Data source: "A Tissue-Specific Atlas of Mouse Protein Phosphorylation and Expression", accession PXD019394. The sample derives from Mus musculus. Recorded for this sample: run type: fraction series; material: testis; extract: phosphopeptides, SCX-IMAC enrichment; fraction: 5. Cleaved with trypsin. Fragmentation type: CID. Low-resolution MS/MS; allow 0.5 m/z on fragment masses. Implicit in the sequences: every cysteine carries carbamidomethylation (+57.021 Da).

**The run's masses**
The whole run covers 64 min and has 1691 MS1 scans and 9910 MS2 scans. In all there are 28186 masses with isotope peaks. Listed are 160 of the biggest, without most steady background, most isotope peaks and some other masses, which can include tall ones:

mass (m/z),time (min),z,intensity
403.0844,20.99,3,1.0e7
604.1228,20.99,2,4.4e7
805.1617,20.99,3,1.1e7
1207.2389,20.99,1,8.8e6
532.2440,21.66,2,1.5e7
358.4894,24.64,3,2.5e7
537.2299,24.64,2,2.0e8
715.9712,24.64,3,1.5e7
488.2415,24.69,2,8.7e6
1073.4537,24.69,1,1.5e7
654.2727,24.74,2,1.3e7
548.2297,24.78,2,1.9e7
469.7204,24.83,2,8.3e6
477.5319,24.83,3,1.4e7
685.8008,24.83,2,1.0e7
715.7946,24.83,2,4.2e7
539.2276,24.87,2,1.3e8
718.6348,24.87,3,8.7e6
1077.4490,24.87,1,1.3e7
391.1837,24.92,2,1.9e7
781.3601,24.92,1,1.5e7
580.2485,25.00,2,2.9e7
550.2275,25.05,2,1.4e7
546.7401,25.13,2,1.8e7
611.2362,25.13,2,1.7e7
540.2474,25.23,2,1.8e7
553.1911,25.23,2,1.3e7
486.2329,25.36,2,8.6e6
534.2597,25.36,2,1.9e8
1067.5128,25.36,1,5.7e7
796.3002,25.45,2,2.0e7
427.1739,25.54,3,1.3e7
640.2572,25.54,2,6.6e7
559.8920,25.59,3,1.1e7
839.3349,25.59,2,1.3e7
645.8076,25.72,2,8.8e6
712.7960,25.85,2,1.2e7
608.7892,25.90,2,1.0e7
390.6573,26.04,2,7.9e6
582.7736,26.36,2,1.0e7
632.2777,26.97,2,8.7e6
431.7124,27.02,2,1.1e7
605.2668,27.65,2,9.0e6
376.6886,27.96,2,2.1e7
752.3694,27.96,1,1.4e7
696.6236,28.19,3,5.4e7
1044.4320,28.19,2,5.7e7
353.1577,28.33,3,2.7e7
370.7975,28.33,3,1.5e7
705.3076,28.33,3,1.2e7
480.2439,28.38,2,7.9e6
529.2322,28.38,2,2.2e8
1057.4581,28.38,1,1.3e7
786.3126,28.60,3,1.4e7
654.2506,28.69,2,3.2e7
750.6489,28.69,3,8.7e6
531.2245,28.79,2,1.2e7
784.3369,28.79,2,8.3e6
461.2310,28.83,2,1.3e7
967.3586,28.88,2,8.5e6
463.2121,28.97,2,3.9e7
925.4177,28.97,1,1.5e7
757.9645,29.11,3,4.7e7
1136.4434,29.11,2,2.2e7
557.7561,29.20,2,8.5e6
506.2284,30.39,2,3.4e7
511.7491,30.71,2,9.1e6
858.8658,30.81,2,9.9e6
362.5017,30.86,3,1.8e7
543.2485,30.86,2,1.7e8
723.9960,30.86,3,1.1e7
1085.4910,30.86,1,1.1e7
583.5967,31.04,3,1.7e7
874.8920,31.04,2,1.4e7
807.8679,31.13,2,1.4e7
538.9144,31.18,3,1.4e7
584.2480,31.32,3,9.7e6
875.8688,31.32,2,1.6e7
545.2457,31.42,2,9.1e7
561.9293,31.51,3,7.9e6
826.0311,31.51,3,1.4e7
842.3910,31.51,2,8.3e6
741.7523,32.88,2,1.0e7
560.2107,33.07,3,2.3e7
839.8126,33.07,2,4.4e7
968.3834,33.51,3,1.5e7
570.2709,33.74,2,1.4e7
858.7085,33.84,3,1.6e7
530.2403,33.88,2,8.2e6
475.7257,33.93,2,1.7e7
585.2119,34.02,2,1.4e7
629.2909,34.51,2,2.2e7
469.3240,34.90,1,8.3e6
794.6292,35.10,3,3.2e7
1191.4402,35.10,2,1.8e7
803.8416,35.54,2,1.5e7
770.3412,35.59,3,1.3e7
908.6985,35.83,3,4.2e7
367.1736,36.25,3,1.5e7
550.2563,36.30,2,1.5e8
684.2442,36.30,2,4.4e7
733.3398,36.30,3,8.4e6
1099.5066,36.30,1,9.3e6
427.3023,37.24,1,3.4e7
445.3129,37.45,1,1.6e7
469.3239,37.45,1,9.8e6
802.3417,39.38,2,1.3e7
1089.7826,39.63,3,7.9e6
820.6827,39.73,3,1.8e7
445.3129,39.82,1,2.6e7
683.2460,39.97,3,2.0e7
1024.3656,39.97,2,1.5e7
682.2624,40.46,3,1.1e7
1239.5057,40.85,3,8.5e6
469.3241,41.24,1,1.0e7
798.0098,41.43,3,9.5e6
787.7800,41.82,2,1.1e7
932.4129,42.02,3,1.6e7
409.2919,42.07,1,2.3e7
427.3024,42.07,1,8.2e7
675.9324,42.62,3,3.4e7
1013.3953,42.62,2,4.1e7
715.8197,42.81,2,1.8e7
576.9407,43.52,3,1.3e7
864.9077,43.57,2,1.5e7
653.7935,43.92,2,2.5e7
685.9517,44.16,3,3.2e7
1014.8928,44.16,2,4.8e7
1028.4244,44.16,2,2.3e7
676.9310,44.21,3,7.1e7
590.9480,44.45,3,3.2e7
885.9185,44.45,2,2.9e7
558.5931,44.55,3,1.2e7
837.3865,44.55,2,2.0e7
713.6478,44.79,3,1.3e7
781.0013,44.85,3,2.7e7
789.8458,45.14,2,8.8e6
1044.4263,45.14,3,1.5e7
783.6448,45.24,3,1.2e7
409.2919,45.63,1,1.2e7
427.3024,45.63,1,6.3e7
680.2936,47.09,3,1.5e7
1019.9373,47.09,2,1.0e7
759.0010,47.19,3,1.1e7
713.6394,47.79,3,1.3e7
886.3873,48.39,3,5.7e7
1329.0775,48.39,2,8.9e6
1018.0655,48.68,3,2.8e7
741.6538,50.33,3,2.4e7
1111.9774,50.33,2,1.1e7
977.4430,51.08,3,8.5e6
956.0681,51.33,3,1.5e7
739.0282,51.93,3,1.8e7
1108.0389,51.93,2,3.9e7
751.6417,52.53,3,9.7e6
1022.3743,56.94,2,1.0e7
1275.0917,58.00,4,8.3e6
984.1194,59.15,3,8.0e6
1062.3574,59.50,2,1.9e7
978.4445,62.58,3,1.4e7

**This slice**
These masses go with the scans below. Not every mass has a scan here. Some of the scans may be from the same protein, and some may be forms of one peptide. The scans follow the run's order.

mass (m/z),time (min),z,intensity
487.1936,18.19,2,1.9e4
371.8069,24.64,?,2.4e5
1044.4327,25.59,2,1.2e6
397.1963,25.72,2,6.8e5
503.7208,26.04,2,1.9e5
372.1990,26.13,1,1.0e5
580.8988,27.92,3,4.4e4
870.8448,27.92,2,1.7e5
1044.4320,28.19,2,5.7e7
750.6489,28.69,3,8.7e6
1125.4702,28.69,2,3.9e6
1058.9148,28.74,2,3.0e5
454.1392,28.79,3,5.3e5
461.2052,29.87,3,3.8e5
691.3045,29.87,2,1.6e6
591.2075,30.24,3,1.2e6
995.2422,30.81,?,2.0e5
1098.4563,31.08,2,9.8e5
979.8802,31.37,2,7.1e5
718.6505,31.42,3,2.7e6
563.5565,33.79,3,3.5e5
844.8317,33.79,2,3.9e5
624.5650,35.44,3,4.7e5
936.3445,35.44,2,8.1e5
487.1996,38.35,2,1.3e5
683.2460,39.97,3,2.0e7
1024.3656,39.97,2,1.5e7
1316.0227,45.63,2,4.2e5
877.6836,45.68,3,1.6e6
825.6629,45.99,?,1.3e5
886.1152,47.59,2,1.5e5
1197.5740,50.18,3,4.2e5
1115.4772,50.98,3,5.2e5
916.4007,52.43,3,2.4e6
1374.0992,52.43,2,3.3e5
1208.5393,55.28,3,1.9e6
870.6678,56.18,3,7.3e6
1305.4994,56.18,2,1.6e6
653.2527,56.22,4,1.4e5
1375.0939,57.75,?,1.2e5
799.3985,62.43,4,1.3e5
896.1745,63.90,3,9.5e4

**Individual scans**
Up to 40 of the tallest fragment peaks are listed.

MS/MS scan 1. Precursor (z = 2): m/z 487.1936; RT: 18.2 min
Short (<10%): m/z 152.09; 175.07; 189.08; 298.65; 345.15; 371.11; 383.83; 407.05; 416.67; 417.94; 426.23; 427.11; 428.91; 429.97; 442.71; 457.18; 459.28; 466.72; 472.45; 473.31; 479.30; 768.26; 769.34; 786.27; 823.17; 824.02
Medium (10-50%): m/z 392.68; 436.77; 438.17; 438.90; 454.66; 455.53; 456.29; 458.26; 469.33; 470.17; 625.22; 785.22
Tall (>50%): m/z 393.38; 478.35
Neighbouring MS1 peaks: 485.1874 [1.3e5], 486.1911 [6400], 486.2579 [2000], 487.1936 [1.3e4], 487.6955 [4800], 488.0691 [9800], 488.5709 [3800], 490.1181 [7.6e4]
Ion assignments: {"parent-H2O++": 478.35, "y_6++": 393.38, "parent-H3PO4++": 438.17, "y_6+": 785.22, "y_4+": 458.26, "y_7++": 436.77, "y_5+": 625.22, "y_4+ 13C": 459.28, "b_2+": 189.08, "y_6+ 13C": 786.27, "y_1+": 175.07, "y_6-NH3+": 768.26}
Peptide: TSCS[+79.9663]PSVR
Reliability: firm, 99%
Source protein: Msx2-interacting protein (Spen, Q62504)

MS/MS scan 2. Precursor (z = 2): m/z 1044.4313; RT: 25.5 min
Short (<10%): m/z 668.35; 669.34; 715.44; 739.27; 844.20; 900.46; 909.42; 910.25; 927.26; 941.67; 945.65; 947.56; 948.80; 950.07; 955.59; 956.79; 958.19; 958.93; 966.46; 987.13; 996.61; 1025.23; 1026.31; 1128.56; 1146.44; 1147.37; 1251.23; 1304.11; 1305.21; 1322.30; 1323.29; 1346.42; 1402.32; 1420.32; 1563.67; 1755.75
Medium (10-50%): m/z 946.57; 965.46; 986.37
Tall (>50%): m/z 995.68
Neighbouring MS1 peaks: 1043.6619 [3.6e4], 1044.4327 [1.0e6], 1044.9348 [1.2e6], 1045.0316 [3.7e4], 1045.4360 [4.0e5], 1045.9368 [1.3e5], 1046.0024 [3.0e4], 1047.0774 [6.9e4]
Ion assignments: {"parent-H3PO4++": 995.68, "y_9+": 965.46, "y_7+": 739.27, "y_6+": 668.35, "b_10-H3PO4+": 1025.23, "y_9+ 13C": 966.46, "y_10-H2O+": 1128.56, "b_13-H3PO4+": 1322.30, "y_6+ 13C": 669.34, "b_9-H3PO4+": 844.20, "y_17++": 958.19, "b_13+": 1420.32, "b_10-H3PO4+ 13C": 1026.31, "y_10+": 1146.44, "y_17-H3PO4++": 909.42, "b_13-H3PO4+ 13C": 1323.29, "b_12-H3PO4+": 1251.23, "y_10+ 13C": 1147.37, "b_13-H2O+": 1402.32}
Peptide: TAS[+79.9663]EGSEAET[+79.9663]PEAPKQPAK
Reliability: fair, 65%
Other candidates: TASEGS[+79.9663]EAET[+79.9663]PEAPKQPAK (speculative, 25%)
Positional isomers that this scan does not fully resolve.
Source protein: La-related protein 7 (Larp7, Q05CL8)

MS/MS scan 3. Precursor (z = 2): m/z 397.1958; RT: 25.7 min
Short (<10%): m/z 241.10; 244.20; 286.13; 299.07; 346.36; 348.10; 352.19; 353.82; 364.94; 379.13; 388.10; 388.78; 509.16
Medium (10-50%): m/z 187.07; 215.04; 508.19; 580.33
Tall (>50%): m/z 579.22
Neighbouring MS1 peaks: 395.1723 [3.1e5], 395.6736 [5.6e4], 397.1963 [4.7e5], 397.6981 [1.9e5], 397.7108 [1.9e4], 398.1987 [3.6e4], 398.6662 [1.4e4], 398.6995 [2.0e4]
Ion assignments: {"y_5+": 579.22, "a_2+": 187.07, "b_2+": 215.04, "y_4+": 508.19, "y_5+ 13C": 580.33, "b_3+": 286.13, "parent-H3PO4++": 348.10, "parent-H2O++": 388.10, "y_4+ 13C": 509.16}
Peptide: TLAPS[+79.9663]PK
Reliability: tentative, 45%
Other candidates: TLAGSCGK (speculative, 30%)
More than one sequence is compatible with the scan.
Source protein: Mitotic checkpoint serine/threonine-protein kinase BUB1 (Bub1, O08901), if the peptide is right

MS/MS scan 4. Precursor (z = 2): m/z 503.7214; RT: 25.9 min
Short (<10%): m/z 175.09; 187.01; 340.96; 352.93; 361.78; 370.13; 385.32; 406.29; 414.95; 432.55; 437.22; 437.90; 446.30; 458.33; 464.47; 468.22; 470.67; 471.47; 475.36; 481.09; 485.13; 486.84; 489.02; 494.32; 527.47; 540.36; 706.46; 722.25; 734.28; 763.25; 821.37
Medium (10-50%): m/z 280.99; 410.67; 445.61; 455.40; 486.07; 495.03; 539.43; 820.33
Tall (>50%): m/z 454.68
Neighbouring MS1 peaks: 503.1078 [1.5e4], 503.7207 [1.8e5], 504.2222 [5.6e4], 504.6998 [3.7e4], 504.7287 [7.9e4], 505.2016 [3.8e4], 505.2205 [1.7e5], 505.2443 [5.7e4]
Ion assignments: {"parent-H3PO4++": 454.68, "y_8+": 820.33, "y_5+": 539.43, "y_8++": 410.67, "parent-H2O++": 495.03, "y_8-H3PO4++": 361.78, "b_5-H3PO4+": 370.13, "b_9-H3PO4+": 734.28, "b_2+": 187.01, "y_7+": 763.25, "y_8+ 13C": 821.37, "y_9++": 475.36, "y_5+ 13C": 540.36, "b_5+": 468.22, "y_8-H3PO4+": 722.25, "y_1+": 175.09, "y_3+": 385.32}
Peptide: GEGGS[+79.9663]PGPIR
Reliability: firm, 98%
Source protein: Lebercilin (Lca5, Q80ST9)

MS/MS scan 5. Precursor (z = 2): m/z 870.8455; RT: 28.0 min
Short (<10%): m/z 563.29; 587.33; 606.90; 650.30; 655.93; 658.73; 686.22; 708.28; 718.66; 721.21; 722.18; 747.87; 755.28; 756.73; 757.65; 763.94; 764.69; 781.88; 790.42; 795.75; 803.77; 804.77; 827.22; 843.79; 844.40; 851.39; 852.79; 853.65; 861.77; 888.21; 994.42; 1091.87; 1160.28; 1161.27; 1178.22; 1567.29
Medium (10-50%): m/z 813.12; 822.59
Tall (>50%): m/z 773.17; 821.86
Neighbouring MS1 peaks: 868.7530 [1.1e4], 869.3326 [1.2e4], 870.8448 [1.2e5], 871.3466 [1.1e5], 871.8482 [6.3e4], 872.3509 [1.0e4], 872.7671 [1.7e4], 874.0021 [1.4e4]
Ion assignments: {"parent-H3PO4++": 821.86, "b_7-H3PO4+": 755.28, "y_5+": 563.29, "y_6+": 650.30, "y_13++": 756.73, "y_11++": 655.93, "y_8-H3PO4+": 790.42, "b_10-NH3+": 1161.27, "b_6+": 686.22, "y_8+": 888.21, "y_7+": 721.21, "b_10+": 1178.22, "b_10-H2O+": 1160.28}
Peptide: LDSDRVS[+79.9663]S[+79.9663]ASSTAER
Reliability: good, 90%
Source protein: Afadin (Afdn, Q9QZQ1)

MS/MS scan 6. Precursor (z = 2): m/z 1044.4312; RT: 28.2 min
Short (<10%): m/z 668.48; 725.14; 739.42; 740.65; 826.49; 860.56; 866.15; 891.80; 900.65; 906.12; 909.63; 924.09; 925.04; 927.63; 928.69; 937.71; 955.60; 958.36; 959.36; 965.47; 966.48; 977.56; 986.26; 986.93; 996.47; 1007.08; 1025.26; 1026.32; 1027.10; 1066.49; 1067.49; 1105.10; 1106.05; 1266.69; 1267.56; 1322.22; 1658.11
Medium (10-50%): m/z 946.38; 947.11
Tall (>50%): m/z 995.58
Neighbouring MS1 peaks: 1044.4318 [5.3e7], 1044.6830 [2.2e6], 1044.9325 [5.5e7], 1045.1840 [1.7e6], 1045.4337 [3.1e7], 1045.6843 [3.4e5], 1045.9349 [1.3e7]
Ion assignments: {"parent-H3PO4++": 995.58, "y_9+": 965.47, "y_17-H3PO4++": 909.63, "b_9-H3PO4+": 924.09, "y_10+": 1066.49, "y_6+": 668.48, "b_10-H3PO4+": 1025.26, "b_10-H2O+": 1105.10, "y_17++": 958.36, "y_9+ 13C": 966.48, "b_10-H2O+ 13C": 1106.05, "b_9-H3PO4+ 13C": 925.04, "y_7+": 739.42}
Peptide: TAS[+79.9663]EGS[+79.9663]EAETPEAPKQPAK
Reliability: fair, 65%
Other candidates: TASEGS[+79.9663]EAET[+79.9663]PEAPKQPAK (speculative, 10%); TAS[+79.9663]EGSEAET[+79.9663]PEAPKQPAK (speculative, 5%)
Positional isomers that this scan does not fully resolve.
Source protein: La-related protein 7 (Larp7, Q05CL8)

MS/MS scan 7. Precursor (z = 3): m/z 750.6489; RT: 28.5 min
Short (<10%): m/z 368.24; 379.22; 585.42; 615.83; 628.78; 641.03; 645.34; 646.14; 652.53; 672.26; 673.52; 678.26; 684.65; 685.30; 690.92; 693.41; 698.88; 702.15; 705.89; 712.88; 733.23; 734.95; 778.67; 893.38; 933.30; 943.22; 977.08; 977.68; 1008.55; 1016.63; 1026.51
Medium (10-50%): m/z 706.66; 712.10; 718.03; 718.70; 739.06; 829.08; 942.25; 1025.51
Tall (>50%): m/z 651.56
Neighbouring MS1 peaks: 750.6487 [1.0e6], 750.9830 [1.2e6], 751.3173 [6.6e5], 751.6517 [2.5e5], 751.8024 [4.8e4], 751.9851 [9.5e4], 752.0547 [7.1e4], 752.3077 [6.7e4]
Ion assignments: {"y_18-H3PO4+++": 651.56, "y_17++": 942.25, "parent-H3PO4+++": 718.03, "y_15++": 829.08, "y_18++": 1025.51, "y_17+++": 628.78, "y_13++": 734.95, "y_14++": 778.67, "b_3+": 368.24}
Peptide: AES[+79.9663]PETSAVESTQST[+79.9663]PQKGR
Reliability: tentative, 40%
Other candidates: AES[+79.9663]PETSAVESTQS[+79.9663]TPQKGR (speculative, 20%); AES[+79.9663]PETSAVES[+79.9663]TQSTPQKGR (speculative, 15%); AES[+79.9663]PETSAVEST[+79.9663]QSTPQKGR (speculative, 5%)
Positional isomers that this scan does not fully resolve.
Source protein: Sister chromatid cohesion protein PDS5 homolog B (Pds5b, Q4VA53)

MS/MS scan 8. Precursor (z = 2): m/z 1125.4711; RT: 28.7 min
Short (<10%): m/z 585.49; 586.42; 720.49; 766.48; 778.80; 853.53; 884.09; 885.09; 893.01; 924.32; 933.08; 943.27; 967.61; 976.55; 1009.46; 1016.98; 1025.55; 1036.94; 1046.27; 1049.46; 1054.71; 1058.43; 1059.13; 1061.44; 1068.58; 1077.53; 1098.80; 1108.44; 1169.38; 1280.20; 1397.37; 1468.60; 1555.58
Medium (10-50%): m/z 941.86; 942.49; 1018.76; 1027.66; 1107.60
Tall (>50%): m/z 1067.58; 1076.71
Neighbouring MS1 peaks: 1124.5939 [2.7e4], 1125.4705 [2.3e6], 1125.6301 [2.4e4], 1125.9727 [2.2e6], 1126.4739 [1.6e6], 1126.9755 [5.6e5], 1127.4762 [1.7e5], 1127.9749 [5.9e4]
Ion assignments: {"parent-H3PO4++": 1076.71, "y_17++": 941.86, "y_17-H2O++": 933.08, "y_18-H3PO4++": 976.55, "y_17-H3PO4++": 893.01, "y_18++": 1025.55, "y_10+": 1169.38, "y_6+": 766.48, "y_14+": 1555.58, "a_9+": 924.32, "y_13+": 1468.60, "y_7+": 853.53}
Peptide: AES[+79.9663]PETSAVESTQST[+79.9663]PQKGR
Reliability: fair, 75%
Other candidates: AES[+79.9663]PETSAVESTQS[+79.9663]TPQKGR (speculative, 10%)
Positional isomers that this scan does not fully resolve.
Source protein: Sister chromatid cohesion protein PDS5 homolog B (Pds5b, Q4VA53)

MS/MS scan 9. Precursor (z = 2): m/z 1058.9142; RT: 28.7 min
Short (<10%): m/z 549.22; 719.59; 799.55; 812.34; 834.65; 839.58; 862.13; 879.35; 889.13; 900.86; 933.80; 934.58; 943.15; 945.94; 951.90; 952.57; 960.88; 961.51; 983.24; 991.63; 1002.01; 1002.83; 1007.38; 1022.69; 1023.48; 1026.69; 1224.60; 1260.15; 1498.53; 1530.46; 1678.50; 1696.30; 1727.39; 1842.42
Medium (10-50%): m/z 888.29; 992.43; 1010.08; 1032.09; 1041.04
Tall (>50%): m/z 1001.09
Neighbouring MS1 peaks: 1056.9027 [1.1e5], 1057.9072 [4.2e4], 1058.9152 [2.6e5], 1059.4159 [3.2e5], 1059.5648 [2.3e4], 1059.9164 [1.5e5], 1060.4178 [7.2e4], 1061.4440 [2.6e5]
Ion assignments: {"y_8+ or b_10+": 1001.09, "parent-H3PO4++": 1010.08, "y_16++": 888.29, "b_10-H2O+ or y_8-H2O+": 983.24, "y_16-H3PO4++": 839.58, "y_16-H2O++": 879.35, "b_17+": 1842.42}
Peptide: ELVS[+79.9663]SSSSGSDS[+79.9663]DSEVEKK
Reliability: speculative, 10%
Other candidates: ELVS[+79.9663]SSSSGS[+79.9663]DSDSEVEKK (speculative, 10%); ELVSS[+79.9663]SSSGSDS[+79.9663]DSEVEKK (speculative, 5%); ELVSSS[+79.9663]SSGSDS[+79.9663]DSEVEKK (speculative, 5%)
Positional isomers that this scan does not fully resolve.
Source protein: Activated RNA polymerase II transcriptional coactivator p15 (Sub1, P11031), if the peptide is right

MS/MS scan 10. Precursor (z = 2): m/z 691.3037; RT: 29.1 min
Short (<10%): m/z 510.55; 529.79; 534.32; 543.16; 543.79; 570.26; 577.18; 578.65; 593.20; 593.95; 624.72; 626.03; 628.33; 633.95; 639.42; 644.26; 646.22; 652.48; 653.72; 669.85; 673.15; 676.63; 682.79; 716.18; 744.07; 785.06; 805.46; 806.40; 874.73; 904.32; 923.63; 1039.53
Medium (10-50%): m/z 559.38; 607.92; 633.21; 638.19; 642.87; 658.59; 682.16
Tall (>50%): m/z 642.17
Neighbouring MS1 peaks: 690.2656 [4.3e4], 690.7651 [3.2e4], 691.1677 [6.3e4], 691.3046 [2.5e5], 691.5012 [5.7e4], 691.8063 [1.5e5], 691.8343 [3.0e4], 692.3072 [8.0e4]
Ion assignments: {"parent-H3PO4++": 642.17, "y_10++ or b_5-H2O+": 559.38, "y_11++": 607.92, "parent-H2O++": 682.16, "y_6+": 638.19, "b_6-H3PO4+": 646.22, "b_6+": 744.07, "b_5+": 577.18, "y_7+": 805.46, "y_8-H3PO4+": 806.40}
Peptide: S[+79.9663]PGRVS[+79.9663]PPTPAR
Reliability: firm, 98%
Source protein: Histone acetyltransferase KAT8 (Kat8, Q9D1P2)

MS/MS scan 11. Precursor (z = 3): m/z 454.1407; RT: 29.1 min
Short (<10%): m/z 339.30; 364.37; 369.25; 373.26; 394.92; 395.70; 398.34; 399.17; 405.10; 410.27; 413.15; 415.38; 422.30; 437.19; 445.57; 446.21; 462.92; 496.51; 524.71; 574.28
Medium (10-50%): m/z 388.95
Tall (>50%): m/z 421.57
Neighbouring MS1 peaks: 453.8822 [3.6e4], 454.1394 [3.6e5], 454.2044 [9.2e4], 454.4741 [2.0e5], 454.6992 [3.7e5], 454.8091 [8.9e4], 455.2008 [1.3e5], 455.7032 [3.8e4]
Ion assignments: none made
Peptide: no reliable match

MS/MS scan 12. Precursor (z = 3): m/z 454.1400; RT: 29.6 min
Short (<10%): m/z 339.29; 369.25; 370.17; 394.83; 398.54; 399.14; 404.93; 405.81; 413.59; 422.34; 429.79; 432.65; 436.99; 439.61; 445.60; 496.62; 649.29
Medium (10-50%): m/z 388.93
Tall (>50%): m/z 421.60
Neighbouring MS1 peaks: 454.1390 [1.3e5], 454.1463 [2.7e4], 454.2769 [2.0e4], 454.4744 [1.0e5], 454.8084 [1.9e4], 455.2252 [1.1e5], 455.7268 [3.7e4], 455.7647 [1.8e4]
Ion assignments: none made
Peptide: unassigned

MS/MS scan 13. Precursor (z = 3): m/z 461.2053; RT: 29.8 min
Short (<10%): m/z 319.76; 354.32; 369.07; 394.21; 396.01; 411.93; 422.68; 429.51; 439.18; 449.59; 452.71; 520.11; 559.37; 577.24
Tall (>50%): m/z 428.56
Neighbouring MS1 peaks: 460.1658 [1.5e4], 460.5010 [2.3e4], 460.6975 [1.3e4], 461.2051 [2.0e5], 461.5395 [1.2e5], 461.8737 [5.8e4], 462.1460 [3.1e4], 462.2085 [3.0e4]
Ion assignments: {"parent-H3PO4+++": 428.56, "b_5+": 577.24, "y_8++": 452.71}
Peptide: S[+79.9663]PGRVS[+79.9663]PPTPAR
Reliability: fair, 80%
Other candidates: S[+79.9663]PGRVSPPT[+79.9663]PAR (speculative, 5%)
Positional isomers that this scan does not fully resolve.
Source protein: Histone acetyltransferase KAT8 (Kat8, Q9D1P2)

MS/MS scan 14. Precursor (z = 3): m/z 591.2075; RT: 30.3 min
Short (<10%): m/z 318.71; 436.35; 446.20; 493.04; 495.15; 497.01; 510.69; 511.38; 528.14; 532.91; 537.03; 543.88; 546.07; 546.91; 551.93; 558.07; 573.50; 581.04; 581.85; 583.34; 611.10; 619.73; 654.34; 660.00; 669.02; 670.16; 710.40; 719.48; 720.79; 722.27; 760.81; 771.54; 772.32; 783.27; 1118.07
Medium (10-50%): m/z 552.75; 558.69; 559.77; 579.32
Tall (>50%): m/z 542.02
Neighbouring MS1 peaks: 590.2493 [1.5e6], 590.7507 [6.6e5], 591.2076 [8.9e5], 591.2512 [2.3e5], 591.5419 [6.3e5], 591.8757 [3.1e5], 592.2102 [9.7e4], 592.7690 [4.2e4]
Ion assignments: {"y_10-H3PO4++": 542.02, "parent-H3PO4+++": 558.69, "b_10-H3PO4++": 546.07, "y_10-H2O++": 581.85, "b_9-H3PO4++": 510.69, "y_5+": 583.34, "y_6+": 654.34, "b_11-H3PO4++": 619.73, "b_12-H2O++": 710.40, "y_4+": 436.35, "b_8++": 495.15, "b_8-H3PO4++": 446.20, "y_7+": 783.27, "b_12++": 719.48}
Peptide: THS[+79.9663]DAS[+79.9663]DDEAFTTSK
Reliability: speculative, 35%
Other candidates: T[+79.9663]HSDAS[+79.9663]DDEAFTTSK (speculative, 35%); T[+79.9663]HS[+79.9663]DASDDEAFTTSK (speculative, 25%)
Positional isomers that this scan does not fully resolve.
Source protein: Rho GTPase-activating protein 5 (Arhgap5, P97393)

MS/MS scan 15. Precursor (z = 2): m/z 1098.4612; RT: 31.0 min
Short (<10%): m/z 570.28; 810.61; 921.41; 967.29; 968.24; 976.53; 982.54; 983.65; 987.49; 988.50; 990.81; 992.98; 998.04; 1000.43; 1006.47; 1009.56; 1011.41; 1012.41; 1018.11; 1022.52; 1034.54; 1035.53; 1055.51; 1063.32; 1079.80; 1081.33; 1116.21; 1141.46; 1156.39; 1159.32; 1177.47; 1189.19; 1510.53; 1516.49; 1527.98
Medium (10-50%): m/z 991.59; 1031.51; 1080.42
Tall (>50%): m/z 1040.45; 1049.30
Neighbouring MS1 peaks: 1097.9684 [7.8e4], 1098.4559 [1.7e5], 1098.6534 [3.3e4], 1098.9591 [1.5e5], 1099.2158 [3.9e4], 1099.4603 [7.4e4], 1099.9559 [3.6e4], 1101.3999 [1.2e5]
Ion assignments: {"parent-H3PO4++": 1049.30, "y_8+": 921.41, "y_5+": 570.28, "b_9+": 987.49, "b_11-H3PO4+": 1063.32, "b_12-H3PO4+": 1177.47}
Peptide: METVS[+79.9663]NASSSSNPSS[+79.9663]PGRIK
Reliability: speculative, 15%
Other candidates: METVSNASS[+79.9663]SSNPSS[+79.9663]PGRIK (speculative, 15%); MET[+79.9663]VSNASSSSNPSS[+79.9663]PGRIK (speculative, 15%); METVSNAS[+79.9663]SSSNPSS[+79.9663]PGRIK (speculative, 10%)
Positional isomers that this scan does not fully resolve.
Source protein: Sister chromatid cohesion protein PDS5 homolog B (Pds5b, Q4VA53), if the peptide is right

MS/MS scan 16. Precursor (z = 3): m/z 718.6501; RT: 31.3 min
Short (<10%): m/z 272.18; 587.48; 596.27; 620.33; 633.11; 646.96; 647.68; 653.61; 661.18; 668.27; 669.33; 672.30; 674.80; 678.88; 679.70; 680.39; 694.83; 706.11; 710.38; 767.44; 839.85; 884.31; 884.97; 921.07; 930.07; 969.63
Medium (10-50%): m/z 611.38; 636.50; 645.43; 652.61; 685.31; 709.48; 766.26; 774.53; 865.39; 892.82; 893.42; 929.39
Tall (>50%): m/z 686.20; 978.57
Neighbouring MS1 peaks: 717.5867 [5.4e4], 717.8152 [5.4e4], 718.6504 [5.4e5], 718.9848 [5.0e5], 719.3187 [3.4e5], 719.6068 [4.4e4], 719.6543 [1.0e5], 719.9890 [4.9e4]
Ion assignments: {"parent-H3PO4+++": 686.20, "y_18++": 978.57, "b_9-H2O+ or y_18-H3PO4++": 929.39, "b_12-H2O++": 636.50, "y_14++": 774.53, "y_7+": 766.26, "b_12++": 645.43, "b_18-H3PO4++": 892.82, "y_6+": 709.48, "y_8+": 865.39, "y_6-H3PO4+": 611.38, "y_17+++ or y_18-H3PO4+++": 620.33, "b_14-H3PO4++": 674.80, "y_2+": 272.18, "y_17-H2O++": 921.07, "b_13++": 694.83, "y_6+ 13C": 710.38, "y_7-H3PO4+": 668.27}
Peptide: TPPSGS[+79.9663]PSRDQVVGGNVS[+79.9663]PR
Reliability: tentative, 60%
Other candidates: TPPS[+79.9663]GSPSRDQVVGGNVS[+79.9663]PR (speculative, 25%)
Positional isomers that this scan does not fully resolve.
Source protein: Zinc finger protein 318 (Znf318, Q99PP2)

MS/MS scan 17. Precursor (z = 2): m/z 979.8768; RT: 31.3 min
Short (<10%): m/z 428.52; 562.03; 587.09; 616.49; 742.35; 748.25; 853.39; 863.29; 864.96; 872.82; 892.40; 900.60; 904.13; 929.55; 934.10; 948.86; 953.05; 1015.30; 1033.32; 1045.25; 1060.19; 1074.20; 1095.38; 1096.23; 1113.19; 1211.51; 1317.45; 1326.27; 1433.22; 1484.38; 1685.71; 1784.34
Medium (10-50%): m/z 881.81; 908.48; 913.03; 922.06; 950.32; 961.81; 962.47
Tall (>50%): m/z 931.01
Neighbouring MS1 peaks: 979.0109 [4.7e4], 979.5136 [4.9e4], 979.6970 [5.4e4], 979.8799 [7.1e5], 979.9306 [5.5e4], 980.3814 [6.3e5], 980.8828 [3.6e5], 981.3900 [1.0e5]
Ion assignments: {"parent-H3PO4++": 931.01, "b_9+": 950.32, "y_8+": 908.48, "y_14+": 1484.38, "y_10+": 1096.23, "b_14-H3PO4+": 1433.22, "b_7+": 748.25, "y_11+": 1211.51, "y_12+": 1326.27, "b_10-H2O+": 1033.32, "b_5+": 562.03, "b_8+": 863.29, "b_16+": 1685.71}
Peptide: HGS[+79.9663]LSADDSTPDTS[+79.9663]PGVR
Reliability: tentative, 55%
Other candidates: HGSLS[+79.9663]ADDSTPDTS[+79.9663]PGVR (speculative, 25%); HGS[+79.9663]LSADDST[+79.9663]PDTSPGVR (speculative, 5%)
Positional isomers that this scan does not fully resolve.
Source protein: C2 calcium-dependent domain-containing protein 4C (C2cd4c, Q5HZI2)

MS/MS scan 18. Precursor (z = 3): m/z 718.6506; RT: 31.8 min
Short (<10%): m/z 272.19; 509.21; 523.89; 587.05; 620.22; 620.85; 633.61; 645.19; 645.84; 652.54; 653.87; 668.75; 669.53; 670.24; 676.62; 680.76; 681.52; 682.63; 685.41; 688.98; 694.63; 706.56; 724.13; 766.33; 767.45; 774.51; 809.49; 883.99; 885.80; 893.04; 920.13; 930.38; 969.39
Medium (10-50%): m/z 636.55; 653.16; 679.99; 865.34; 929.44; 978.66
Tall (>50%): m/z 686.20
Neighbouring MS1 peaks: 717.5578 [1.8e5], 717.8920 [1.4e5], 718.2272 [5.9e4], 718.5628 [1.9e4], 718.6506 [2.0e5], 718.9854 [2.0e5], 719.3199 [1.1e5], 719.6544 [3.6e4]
Ion assignments: {"parent-H3PO4+++": 686.20, "y_18++": 978.66, "b_12-H2O++": 636.55, "y_8+": 865.34, "b_9-H2O+ or y_18-H3PO4++": 929.44, "y_14++": 774.51, "y_18-H3PO4+++ or y_17+++": 620.22, "y_8-H3PO4+": 767.45, "b_18-H3PO4++": 893.04, "y_7+": 766.33, "y_2+": 272.19, "y_12++": 682.63, "y_12-H3PO4++": 633.61, "b_6-H3PO4+": 509.21}
Peptide: TPPSGS[+79.9663]PSRDQVVGGNVS[+79.9663]PR
Reliability: tentative, 55%
Other candidates: TPPS[+79.9663]GSPSRDQVVGGNVS[+79.9663]PR (speculative, 25%); T[+79.9663]PPSGSPSRDQVVGGNVS[+79.9663]PR (speculative, 15%)
Positional isomers that this scan does not fully resolve.
Source protein: Zinc finger protein 318 (Znf318, Q99PP2)

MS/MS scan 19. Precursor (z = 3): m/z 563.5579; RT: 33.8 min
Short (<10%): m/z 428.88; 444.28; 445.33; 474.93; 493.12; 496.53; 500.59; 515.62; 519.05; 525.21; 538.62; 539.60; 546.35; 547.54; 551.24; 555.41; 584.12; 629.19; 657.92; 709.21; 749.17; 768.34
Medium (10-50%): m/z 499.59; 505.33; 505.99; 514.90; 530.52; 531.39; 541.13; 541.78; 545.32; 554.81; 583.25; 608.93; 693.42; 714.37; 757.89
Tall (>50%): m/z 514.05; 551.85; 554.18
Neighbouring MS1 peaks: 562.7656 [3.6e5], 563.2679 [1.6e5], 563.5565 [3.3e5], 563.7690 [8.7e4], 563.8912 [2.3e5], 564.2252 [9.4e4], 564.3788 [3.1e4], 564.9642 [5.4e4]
Ion assignments: {"y_10-H3PO4++": 608.93, "y_12++ or b_13++": 757.89, "y_11++": 714.37, "b_12++": 693.42, "y_10++": 657.92, "y_9++": 629.19}
Peptide: SSSLGS[+79.9663]T[+79.9663]PHEELER
Reliability: good, 95%
Source protein: Eukaryotic translation initiation factor 4E transporter (Eif4enif1, Q9EST3)

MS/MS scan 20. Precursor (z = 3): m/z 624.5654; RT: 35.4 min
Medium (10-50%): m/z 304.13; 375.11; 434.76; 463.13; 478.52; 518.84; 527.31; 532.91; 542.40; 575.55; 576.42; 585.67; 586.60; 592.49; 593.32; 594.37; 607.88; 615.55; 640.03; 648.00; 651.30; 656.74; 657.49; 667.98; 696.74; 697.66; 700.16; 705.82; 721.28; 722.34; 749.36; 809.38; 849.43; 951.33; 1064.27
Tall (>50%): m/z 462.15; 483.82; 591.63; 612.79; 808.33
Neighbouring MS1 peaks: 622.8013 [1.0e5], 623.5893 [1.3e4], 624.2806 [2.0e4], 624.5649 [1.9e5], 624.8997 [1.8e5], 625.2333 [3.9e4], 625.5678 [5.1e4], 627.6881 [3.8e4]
Ion assignments: {"y_4+": 462.15, "b_9-H3PO4++": 483.82, "y_7+": 808.33, "y_5+": 593.32, "b_12-H3PO4++": 656.74, "y_6+": 721.28, "b_15++": 849.43, "b_12++": 705.82, "b_10-H3PO4++": 527.31, "b_9++": 532.91, "y_3+": 375.11, "b_10++": 576.42, "y_7+ 13C": 809.38, "b_13++": 749.36, "y_4+ 13C": 463.13, "y_9++": 518.84, "b_12-H2O++": 696.74, "b_11++": 640.03, "y_2+": 304.13, "y_5+ 13C": 594.37, "y_6+ 13C": 722.34, "b_13-H3PO4++": 700.16, "b_9+": 1064.27, "b_8+": 951.33}
Peptide: GRS[+79.9663]S[+79.9663]GACDISQMSAER
Reliability: firm, 99%
Source protein: Bromodomain adjacent to zinc finger domain protein 1A (Baz1a, O88379)

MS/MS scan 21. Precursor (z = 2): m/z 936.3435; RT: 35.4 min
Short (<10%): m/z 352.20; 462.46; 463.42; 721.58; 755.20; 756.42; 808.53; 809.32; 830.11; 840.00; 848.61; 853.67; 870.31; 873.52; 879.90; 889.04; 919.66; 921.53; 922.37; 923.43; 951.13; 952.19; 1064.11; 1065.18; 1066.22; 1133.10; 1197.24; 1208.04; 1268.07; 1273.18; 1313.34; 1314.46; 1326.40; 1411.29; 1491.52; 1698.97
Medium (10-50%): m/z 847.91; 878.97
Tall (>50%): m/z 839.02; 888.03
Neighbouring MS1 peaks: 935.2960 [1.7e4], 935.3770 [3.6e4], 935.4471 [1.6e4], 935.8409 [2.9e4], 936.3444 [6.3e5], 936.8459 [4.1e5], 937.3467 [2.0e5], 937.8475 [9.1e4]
Same neutral mass as scan 20, in a different charge state and at about the same time. The peaks in common include that scan's b_8+, b_9+ and y_7+.
Ion assignments: {"y_14++": 830.11, "y_8+": 921.53, "b_9+": 1064.11, "y_7+": 808.53, "b_8+": 951.13, "b_9+ 13C": 1065.18}
Peptide: GRS[+79.9663]S[+79.9663]GACDISQMSAER
Reliability: good, 90%
Source protein: Bromodomain adjacent to zinc finger domain protein 1A (Baz1a, O88379)

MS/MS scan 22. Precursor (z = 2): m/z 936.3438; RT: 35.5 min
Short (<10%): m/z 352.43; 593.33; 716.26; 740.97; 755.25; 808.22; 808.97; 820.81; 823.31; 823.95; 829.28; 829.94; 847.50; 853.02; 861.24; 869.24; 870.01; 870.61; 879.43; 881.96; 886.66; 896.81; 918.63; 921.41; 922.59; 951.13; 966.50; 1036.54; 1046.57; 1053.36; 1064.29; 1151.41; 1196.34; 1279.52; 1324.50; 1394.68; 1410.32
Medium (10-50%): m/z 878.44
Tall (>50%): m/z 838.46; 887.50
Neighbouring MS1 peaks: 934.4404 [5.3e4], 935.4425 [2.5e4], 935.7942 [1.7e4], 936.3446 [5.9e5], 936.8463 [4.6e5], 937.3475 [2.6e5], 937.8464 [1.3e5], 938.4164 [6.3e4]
Same precursor as scan 21 and at about the same time. The peaks in common include that scan's b_9+, y_8+ and y_14++.
Ion assignments: {"parent-H3PO4++": 887.50, "y_8+": 921.41, "y_12+": 1324.50, "y_14++": 829.94, "b_9+": 1064.29, "y_5+": 593.33, "y_14-H2O++": 820.81, "b_9-H3PO4+": 966.50, "y_8+ 13C": 922.59, "b_10-H3PO4+": 1053.36}
Peptide: GRS[+79.9663]S[+79.9663]GACDISQMSAER
Reliability: firm, 99%
Source protein: Bromodomain adjacent to zinc finger domain protein 1A (Baz1a, O88379)

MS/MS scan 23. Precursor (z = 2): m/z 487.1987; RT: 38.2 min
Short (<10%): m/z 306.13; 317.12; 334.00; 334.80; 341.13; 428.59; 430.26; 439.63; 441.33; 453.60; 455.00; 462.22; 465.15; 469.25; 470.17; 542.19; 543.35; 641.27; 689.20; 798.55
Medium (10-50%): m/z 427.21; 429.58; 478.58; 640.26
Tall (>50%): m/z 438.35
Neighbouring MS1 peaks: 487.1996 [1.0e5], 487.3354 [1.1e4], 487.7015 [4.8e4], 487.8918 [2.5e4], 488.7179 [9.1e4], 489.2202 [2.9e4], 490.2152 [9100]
Ion assignments: {"parent-H3PO4++": 438.35, "parent-H2O++": 478.58, "y_5+": 640.26, "b_2+": 334.00, "a_2+": 306.13, "y_4-H3PO4+": 455.00, "y_5-H3PO4+": 542.19, "y_5+ 13C": 641.27, "y_3-H3PO4+": 341.13, "y_5-H3PO4+ 13C": 543.35}
Peptide: WFSNPS[+79.9663]R
Reliability: tentative, 40%
Other candidates: WFS[+79.9663]NPSR (speculative, 35%)
Positional isomers that this scan does not fully resolve.
Source protein: Eukaryotic translation initiation factor 4E transporter (Eif4enif1, Q9EST3), if the peptide is right

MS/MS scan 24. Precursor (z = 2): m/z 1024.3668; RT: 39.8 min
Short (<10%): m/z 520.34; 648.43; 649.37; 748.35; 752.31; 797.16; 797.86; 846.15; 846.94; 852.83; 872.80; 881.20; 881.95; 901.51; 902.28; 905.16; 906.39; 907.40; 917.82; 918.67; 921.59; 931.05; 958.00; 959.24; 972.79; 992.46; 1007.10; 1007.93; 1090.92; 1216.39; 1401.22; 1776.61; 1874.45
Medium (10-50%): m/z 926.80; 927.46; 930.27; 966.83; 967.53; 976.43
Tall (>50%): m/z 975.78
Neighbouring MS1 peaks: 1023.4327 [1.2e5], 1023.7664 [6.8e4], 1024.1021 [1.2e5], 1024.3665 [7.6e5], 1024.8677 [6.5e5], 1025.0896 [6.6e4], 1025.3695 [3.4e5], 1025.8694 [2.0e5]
Ion assignments: {"parent-H3PO4++": 975.78, "y_14++": 966.83, "y_14-H3PO4++": 917.82, "y_12++": 846.15, "y_12-H3PO4++": 797.16, "y_13-H2O++": 901.51, "y_5+": 648.43, "y_14-H2O++": 958.00, "y_4+": 520.34, "y_9+": 1216.39, "y_5+ 13C": 649.37}
Peptide: DLEFCS[+79.9663]T[+79.9663]EEEKETDR
Reliability: good, 85%
Source protein: La-related protein 7 (Larp7, Q05CL8)

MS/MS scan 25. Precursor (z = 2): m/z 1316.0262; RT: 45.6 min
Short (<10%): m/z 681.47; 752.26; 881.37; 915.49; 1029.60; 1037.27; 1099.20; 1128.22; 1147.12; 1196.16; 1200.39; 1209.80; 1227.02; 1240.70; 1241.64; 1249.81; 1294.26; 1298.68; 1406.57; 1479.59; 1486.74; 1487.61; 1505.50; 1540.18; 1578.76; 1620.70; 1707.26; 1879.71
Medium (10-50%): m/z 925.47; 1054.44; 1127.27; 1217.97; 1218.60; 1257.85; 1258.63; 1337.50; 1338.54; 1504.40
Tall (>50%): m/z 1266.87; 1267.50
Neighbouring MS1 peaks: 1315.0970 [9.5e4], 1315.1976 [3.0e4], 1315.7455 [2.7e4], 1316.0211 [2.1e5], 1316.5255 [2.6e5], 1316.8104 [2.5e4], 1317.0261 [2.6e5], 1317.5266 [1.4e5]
Ion assignments: {"parent-H3PO4++": 1267.50, "y_8+": 925.47, "b_9+": 1127.27, "y_12+": 1337.50, "y_13+": 1504.40, "y_12+ 13C": 1338.54, "y_9+": 1054.44, "y_13+ 13C": 1505.50, "b_7+": 881.37, "b_9-H3PO4+": 1029.60, "b_9+ 13C": 1128.22, "y_13-H3PO4+": 1406.57, "b_13-H3PO4+": 1479.59, "y_9-NH3+": 1037.27, "b_10+": 1294.26, "b_20++": 1200.39, "y_11+": 1240.70, "y_6+": 681.47, "y_16+": 1879.71, "b_6+": 752.26}
Peptide: LKS[+79.9663]VEDEMDS[+79.9663]PGEEPFYTGQGR
Reliability: good, 90%
Source protein: Nuclear factor 1 A-type (Nfia, Q02780)

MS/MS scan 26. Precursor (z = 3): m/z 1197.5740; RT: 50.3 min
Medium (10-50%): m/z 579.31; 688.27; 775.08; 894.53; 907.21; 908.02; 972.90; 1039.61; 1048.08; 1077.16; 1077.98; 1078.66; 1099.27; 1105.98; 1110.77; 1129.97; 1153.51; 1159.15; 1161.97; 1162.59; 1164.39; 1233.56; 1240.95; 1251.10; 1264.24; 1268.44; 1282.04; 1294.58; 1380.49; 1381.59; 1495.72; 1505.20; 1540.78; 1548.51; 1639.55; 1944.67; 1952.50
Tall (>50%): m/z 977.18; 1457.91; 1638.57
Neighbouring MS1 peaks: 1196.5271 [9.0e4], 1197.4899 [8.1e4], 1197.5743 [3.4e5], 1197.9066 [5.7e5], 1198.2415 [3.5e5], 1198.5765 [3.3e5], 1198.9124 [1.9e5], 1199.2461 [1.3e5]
Ion assignments: {"y_19++": 977.18, "b_17+": 1638.57, "y_30++": 1457.91, "y_16+": 1548.51, "b_22++": 1105.98, "b_20-H3PO4+": 1944.67, "y_14+": 1380.49, "y_6+": 688.27, "y_16++": 775.08, "b_26++": 1282.04, "b_13+": 1268.44, "b_20-H3PO4++": 972.90, "y_31-H2O++": 1505.20, "y_23++": 1161.97, "b_6-H3PO4+": 579.31, "b_17+ 13C": 1639.55, "y_23-NH3++ or y_23-H2O++": 1153.51, "b_26-H3PO4++": 1233.56, "y_11+ or b_12-H3PO4+": 1099.27, "y_25++": 1240.95}
Peptide: SLS[+79.9663]PVLPAAHGSAPASDPCFPAPSPAPAATPPEAFK
Reliability: fair, 70%
Other candidates: S[+79.9663]LSPVLPAAHGSAPASDPCFPAPSPAPAATPPEAFK (speculative, 20%)
Positional isomers that this scan does not fully resolve.
Source protein: Rho guanine nucleotide exchange factor 18 (Arhgef18, Q6P9R4)

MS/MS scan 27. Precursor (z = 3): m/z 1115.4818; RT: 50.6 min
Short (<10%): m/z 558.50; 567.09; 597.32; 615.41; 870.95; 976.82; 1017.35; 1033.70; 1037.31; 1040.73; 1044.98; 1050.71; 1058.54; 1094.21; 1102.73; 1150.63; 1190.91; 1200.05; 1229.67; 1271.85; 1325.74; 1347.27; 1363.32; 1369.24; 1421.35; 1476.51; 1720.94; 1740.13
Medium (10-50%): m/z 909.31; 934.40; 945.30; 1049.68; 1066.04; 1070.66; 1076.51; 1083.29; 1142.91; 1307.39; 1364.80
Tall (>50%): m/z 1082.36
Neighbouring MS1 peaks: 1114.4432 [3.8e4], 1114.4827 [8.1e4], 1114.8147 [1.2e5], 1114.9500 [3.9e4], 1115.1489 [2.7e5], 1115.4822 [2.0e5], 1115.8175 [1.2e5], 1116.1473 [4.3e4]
Ion assignments: {"parent-H3PO4+++": 1082.36, "y_9+": 934.40, "y_21++": 1142.91, "b_10+": 945.30, "y_26++": 1364.80, "b_11+": 1058.54, "y_22-H3PO4++": 1150.63, "y_21-H3PO4++": 1094.21, "b_6-H2O+": 597.32, "y_27++": 1421.35, "b_6+": 615.41, "y_11++": 567.09}
Peptide: GSDELLSGSVLSS[+79.9663]PNSNMS[+79.9663]GMVVTANGNDSKK with an M+2 precursor
Reliability: speculative, 30%
Other candidates: GSDELLSGSVLSS[+79.9663]PNS[+79.9663]NMSGMVVTANGNDSKK with an M+2 precursor (speculative, 20%); GSDELLSGSVLS[+79.9663]S[+79.9663]PNSNMSGMVVTANGNDSKK with an M+2 precursor (speculative, 15%); GSDELLSGSVLS[+79.9663]SPNSNMS[+79.9663]GMVVTANGNDSKK with an M+2 precursor (speculative, 5%)
Positional isomers that this scan does not fully resolve.
Source protein: Polypyrimidine tract-binding protein 2 (Ptbp2, Q91Z31), if the peptide is right

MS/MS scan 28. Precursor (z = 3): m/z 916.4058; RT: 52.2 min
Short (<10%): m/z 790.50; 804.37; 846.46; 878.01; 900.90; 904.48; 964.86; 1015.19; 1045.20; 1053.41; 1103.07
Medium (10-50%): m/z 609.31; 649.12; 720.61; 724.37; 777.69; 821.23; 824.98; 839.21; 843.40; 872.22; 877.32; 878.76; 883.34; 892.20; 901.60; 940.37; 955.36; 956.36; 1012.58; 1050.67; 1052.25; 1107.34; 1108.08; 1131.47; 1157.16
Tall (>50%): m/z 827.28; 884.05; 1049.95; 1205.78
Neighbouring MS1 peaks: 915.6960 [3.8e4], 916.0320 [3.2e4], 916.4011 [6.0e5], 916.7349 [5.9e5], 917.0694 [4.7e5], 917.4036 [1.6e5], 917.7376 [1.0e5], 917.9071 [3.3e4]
Ion assignments: {"y_22-H3PO4+++": 827.28, "parent-H3PO4+++": 884.05, "y_18++": 1049.95, "y_21++": 1205.78, "y_19++": 1107.34, "y_8+": 940.37, "y_12++": 720.61, "y_14++": 843.40, "b_6+": 649.12, "y_6+": 724.37, "y_20++": 1157.16, "y_23+++": 878.76, "b_17++": 955.36, "y_7+": 839.21, "b_18++ or y_17-H2O++": 1012.58, "y_5+": 609.31, "y_13++": 777.69, "b_16++": 904.48, "y_16++": 964.86, "b_10-NH3+": 1045.20, "y_15++": 900.90, "b_14++": 790.50}
Peptide: LGS[+79.9663]PVDGLQDMDRDDLTDDSVFTR
Reliability: firm, 99%
Source protein: Zinc finger protein 318 (Znf318, Q99PP2)

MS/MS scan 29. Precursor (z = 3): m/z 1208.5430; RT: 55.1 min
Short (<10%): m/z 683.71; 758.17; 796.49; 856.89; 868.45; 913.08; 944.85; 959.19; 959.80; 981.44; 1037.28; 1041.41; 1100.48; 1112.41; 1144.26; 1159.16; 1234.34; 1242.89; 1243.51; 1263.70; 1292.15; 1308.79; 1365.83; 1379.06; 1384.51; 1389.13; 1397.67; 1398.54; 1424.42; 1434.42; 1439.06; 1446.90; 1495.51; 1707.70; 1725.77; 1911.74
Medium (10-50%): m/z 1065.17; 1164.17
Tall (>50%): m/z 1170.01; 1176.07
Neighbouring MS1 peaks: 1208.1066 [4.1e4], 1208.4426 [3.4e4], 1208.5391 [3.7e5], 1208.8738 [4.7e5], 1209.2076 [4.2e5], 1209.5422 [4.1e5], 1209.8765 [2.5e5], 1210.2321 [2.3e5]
Ion assignments: {"parent-H3PO4+++": 1176.07, "b_18++": 1065.17, "b_19++": 1100.48, "b_25-H3PO4++": 1384.51, "y_7+": 758.17, "b_22-H3PO4++": 1242.89, "y_14+": 1495.51, "y_16+": 1707.70, "b_20++": 1144.26, "y_22-H3PO4++": 1159.16, "b_8+": 981.44, "y_10+": 1041.41, "b_7+": 868.45, "y_14-H3PO4+": 1397.67, "y_18+": 1911.74, "b_22++": 1292.15, "b_11+": 1365.83, "b_14++": 856.89, "y_13+": 1424.42}
Peptide: [+42.0106]-MEDVTLHIVERPYSGFPDASS[+79.9663]EGPEPTQGEAR
Reliability: tentative, 50%
Other candidates: [+42.0106]-MEDVTLHIVERPYSGFPDAS[+79.9663]SEGPEPTQGEAR (tentative, 40%)
Positional isomers that this scan does not fully resolve.
Source protein: Caveolae-associated protein 1 (Cavin1, O54724)

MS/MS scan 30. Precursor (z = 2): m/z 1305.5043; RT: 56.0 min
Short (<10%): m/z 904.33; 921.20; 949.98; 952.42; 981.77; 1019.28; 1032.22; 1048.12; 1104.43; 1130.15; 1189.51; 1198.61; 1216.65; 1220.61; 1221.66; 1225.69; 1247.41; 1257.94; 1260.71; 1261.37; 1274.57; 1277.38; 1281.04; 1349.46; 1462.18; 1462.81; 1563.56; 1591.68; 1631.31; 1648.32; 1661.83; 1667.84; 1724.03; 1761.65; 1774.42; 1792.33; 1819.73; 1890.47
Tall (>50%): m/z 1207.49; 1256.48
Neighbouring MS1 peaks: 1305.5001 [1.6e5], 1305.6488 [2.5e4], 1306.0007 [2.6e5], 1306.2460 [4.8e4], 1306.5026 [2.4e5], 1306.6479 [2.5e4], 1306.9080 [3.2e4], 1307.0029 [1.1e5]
Ion assignments: {"parent-H3PO4++": 1256.48, "b_14+": 1591.68, "y_13-H3PO4+": 1563.56, "b_12+": 1349.46, "b_16+": 1761.65, "b_11+": 1220.61, "y_8+": 1019.28, "y_8-H3PO4+": 921.20, "b_11+ 13C": 1221.66}
Peptide: AFWMAIGGDRDEIEGLS[+79.9663]S[+79.9663]DDEH
Reliability: good, 90%
Source protein: Alpha- and gamma-adaptin-binding protein p34 (Aagab, Q8R2R3)

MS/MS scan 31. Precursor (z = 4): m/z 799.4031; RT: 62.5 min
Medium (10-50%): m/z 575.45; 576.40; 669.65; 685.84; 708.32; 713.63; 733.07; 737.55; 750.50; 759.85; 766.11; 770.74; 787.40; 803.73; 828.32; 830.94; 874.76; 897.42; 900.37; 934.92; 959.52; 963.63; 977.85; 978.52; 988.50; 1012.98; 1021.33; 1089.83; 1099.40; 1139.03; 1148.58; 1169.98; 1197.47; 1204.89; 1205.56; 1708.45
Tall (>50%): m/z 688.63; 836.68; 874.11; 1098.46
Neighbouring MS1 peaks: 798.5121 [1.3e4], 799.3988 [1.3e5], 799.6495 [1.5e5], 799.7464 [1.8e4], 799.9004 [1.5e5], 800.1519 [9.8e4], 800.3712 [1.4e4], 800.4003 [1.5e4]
Ion assignments: {"b_21++": 1098.46, "y_6+": 688.63, "y_7+": 787.40, "b_18++": 963.63, "y_8+": 900.37, "y_18++": 977.85, "y_5+": 575.45, "b_22-H2O++": 1139.03, "b_24-H3PO4++": 1205.56, "b_19++": 1012.98, "b_23++": 1204.89, "b_20-H3PO4++": 1021.33}
Peptide: ATEEPS[+79.9663]GTGSDELIKSDQVNGVLVLSLLDK
Reliability: speculative, 30%
Other candidates: ATEEPSGTGS[+79.9663]DELIKSDQVNGVLVLSLLDK (speculative, 20%); AT[+79.9663]EEPSGTGSDELIKSDQVNGVLVLSLLDK (speculative, 15%); ATEEPSGT[+79.9663]GSDELIKSDQVNGVLVLSLLDK (speculative, 15%)
Positional isomers that this scan does not fully resolve.
Source protein: Caveolae-associated protein 1 (Cavin1, O54724), if the peptide is right

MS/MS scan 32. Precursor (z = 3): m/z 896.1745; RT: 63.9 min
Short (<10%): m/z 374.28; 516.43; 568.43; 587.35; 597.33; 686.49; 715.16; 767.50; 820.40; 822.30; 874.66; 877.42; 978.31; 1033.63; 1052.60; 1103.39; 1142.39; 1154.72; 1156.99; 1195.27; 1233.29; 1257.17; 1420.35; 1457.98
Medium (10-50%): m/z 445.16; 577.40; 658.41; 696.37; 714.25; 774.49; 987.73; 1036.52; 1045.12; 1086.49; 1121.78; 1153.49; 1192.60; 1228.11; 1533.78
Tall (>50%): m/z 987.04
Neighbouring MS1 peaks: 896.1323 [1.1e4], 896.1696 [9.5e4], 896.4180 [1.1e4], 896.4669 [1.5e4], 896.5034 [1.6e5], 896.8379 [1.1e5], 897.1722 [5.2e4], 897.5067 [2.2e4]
Ion assignments: {"y_23++": 987.04, "b_7+": 714.25, "b_28++": 1228.11, "b_27++": 1192.60, "b_25++": 1121.78, "y_18++": 774.49, "b_16+": 1533.78, "b_24++": 1086.49, "y_14+": 1153.49, "y_5+": 445.16, "y_14++": 577.40, "y_24++": 1036.52, "y_8+": 658.41, "b_7-H2O+": 696.37, "b_11+": 1052.60, "y_20++": 874.66, "y_7+": 587.35, "b_29++": 1257.17, "b_7+ 13C": 715.16, "y_4+": 374.28, "b_6-H2O+": 597.33, "b_26++": 1156.99, "b_16++": 767.50}
Peptide: ETSLLAVPGALSPLAIPNAAAAAAAAAAGR
Reliability: good, 90%
Source protein: Polypyrimidine tract-binding protein 2 (Ptbp2, Q91Z31)

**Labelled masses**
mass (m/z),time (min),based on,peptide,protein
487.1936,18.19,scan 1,TSCS[+79.9663]PSVR,Spen
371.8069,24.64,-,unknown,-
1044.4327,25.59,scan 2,TAS[+79.9663]EGSEAET[+79.9663]PEAPKQPAK (site uncertain),Larp7
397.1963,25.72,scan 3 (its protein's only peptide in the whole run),TLAPS[+79.9663]PK (only a guess),"Bub1, if the peptide is right (rests on one peptide)"
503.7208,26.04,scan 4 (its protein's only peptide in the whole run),GEGGS[+79.9663]PGPIR,Lca5 (rests on one peptide)
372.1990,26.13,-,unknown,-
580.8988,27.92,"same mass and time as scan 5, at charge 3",LDSDRVS[+79.9663]S[+79.9663]ASSTAER,Afdn
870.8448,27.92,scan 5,LDSDRVS[+79.9663]S[+79.9663]ASSTAER,Afdn
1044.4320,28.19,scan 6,TAS[+79.9663]EGS[+79.9663]EAETPEAPKQPAK (site uncertain),Larp7
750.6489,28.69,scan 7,AES[+79.9663]PETSAVESTQST[+79.9663]PQKGR (site uncertain),Pds5b
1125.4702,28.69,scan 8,AES[+79.9663]PETSAVESTQST[+79.9663]PQKGR (site uncertain),Pds5b
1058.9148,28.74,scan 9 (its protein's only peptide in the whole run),ELVS[+79.9663]SSSSGSDS[+79.9663]DSEVEKK (only a guess),"Sub1, if the peptide is right (rests on one peptide)"
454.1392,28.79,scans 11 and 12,unknown,-
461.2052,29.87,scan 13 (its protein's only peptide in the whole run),S[+79.9663]PGRVS[+79.9663]PPTPAR (site uncertain),Kat8 (rests on one peptide)
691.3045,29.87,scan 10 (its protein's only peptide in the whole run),S[+79.9663]PGRVS[+79.9663]PPTPAR,Kat8 (rests on one peptide)
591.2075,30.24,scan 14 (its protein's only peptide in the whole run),THS[+79.9663]DAS[+79.9663]DDEAFTTSK (site uncertain),Arhgap5 (rests on one peptide)
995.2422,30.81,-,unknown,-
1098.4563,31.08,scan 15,METVS[+79.9663]NASSSSNPSS[+79.9663]PGRIK (only a guess),"Pds5b, if the peptide is right"
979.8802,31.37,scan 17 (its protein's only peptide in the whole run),HGS[+79.9663]LSADDSTPDTS[+79.9663]PGVR (site uncertain),C2cd4c (rests on one peptide)
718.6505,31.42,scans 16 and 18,TPPSGS[+79.9663]PSRDQVVGGNVS[+79.9663]PR (site uncertain),Znf318
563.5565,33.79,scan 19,SSSLGS[+79.9663]T[+79.9663]PHEELER,Eif4enif1
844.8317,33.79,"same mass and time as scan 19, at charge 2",SSSLGS[+79.9663]T[+79.9663]PHEELER,Eif4enif1
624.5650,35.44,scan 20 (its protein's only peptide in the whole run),GRS[+79.9663]S[+79.9663]GACDISQMSAER,Baz1a (rests on one peptide)
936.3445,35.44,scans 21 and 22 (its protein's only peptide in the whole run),GRS[+79.9663]S[+79.9663]GACDISQMSAER,Baz1a (rests on one peptide)
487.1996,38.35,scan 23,WFSNPS[+79.9663]R (only a guess),"Eif4enif1, if the peptide is right"
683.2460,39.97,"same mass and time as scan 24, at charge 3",DLEFCS[+79.9663]T[+79.9663]EEEKETDR,Larp7
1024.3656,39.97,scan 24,DLEFCS[+79.9663]T[+79.9663]EEEKETDR,Larp7
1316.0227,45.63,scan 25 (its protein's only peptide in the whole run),LKS[+79.9663]VEDEMDS[+79.9663]PGEEPFYTGQGR,Nfia (rests on one peptide)
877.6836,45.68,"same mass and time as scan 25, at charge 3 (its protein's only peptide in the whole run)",LKS[+79.9663]VEDEMDS[+79.9663]PGEEPFYTGQGR,Nfia (rests on one peptide)
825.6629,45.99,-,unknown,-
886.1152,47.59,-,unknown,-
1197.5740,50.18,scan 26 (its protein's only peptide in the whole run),SLS[+79.9663]PVLPAAHGSAPASDPCFPAPSPAPAATPPEAFK (site uncertain),Arhgef18 (rests on one peptide)
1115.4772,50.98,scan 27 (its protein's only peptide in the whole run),GSDELLSGSVLSS[+79.9663]PNSNMS[+79.9663]GMVVTANGNDSKK with an M+2 precursor (only a guess),"Ptbp2, if the peptide is right (rests on one peptide)"
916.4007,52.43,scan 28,LGS[+79.9663]PVDGLQDMDRDDLTDDSVFTR,Znf318
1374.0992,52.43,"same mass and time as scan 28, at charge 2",LGS[+79.9663]PVDGLQDMDRDDLTDDSVFTR,Znf318
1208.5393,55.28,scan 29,[+42.0106]-MEDVTLHIVERPYSGFPDASS[+79.9663]EGPEPTQGEAR (site uncertain),Cavin1
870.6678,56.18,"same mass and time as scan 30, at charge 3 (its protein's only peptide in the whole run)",AFWMAIGGDRDEIEGLS[+79.9663]S[+79.9663]DDEH,Aagab (rests on one peptide)
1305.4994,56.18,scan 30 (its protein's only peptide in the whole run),AFWMAIGGDRDEIEGLS[+79.9663]S[+79.9663]DDEH,Aagab (rests on one peptide)
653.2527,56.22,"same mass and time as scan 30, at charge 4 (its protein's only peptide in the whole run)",AFWMAIGGDRDEIEGLS[+79.9663]S[+79.9663]DDEH,Aagab (rests on one peptide)
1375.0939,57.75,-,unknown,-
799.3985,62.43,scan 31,ATEEPS[+79.9663]GTGSDELIKSDQVNGVLVLSLLDK (only a guess),"Cavin1, if the peptide is right"
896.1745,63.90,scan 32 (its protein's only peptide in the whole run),ETSLLAVPGALSPLAIPNAAAAAAAAAAGR,Ptbp2 (rests on one peptide)

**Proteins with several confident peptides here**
- Scans 2, 6 and 24: 2 peptides of La-related protein 7 (Larp7, Q05CL8). These scans cover residues 251-269 and 329-343 of its 570 residues.
- Scans 16, 18 and 28: 2 peptides of Zinc finger protein 318 (Znf318, Q99PP2). These scans cover residues 203-226 and 2189-2208 of its 2237 residues.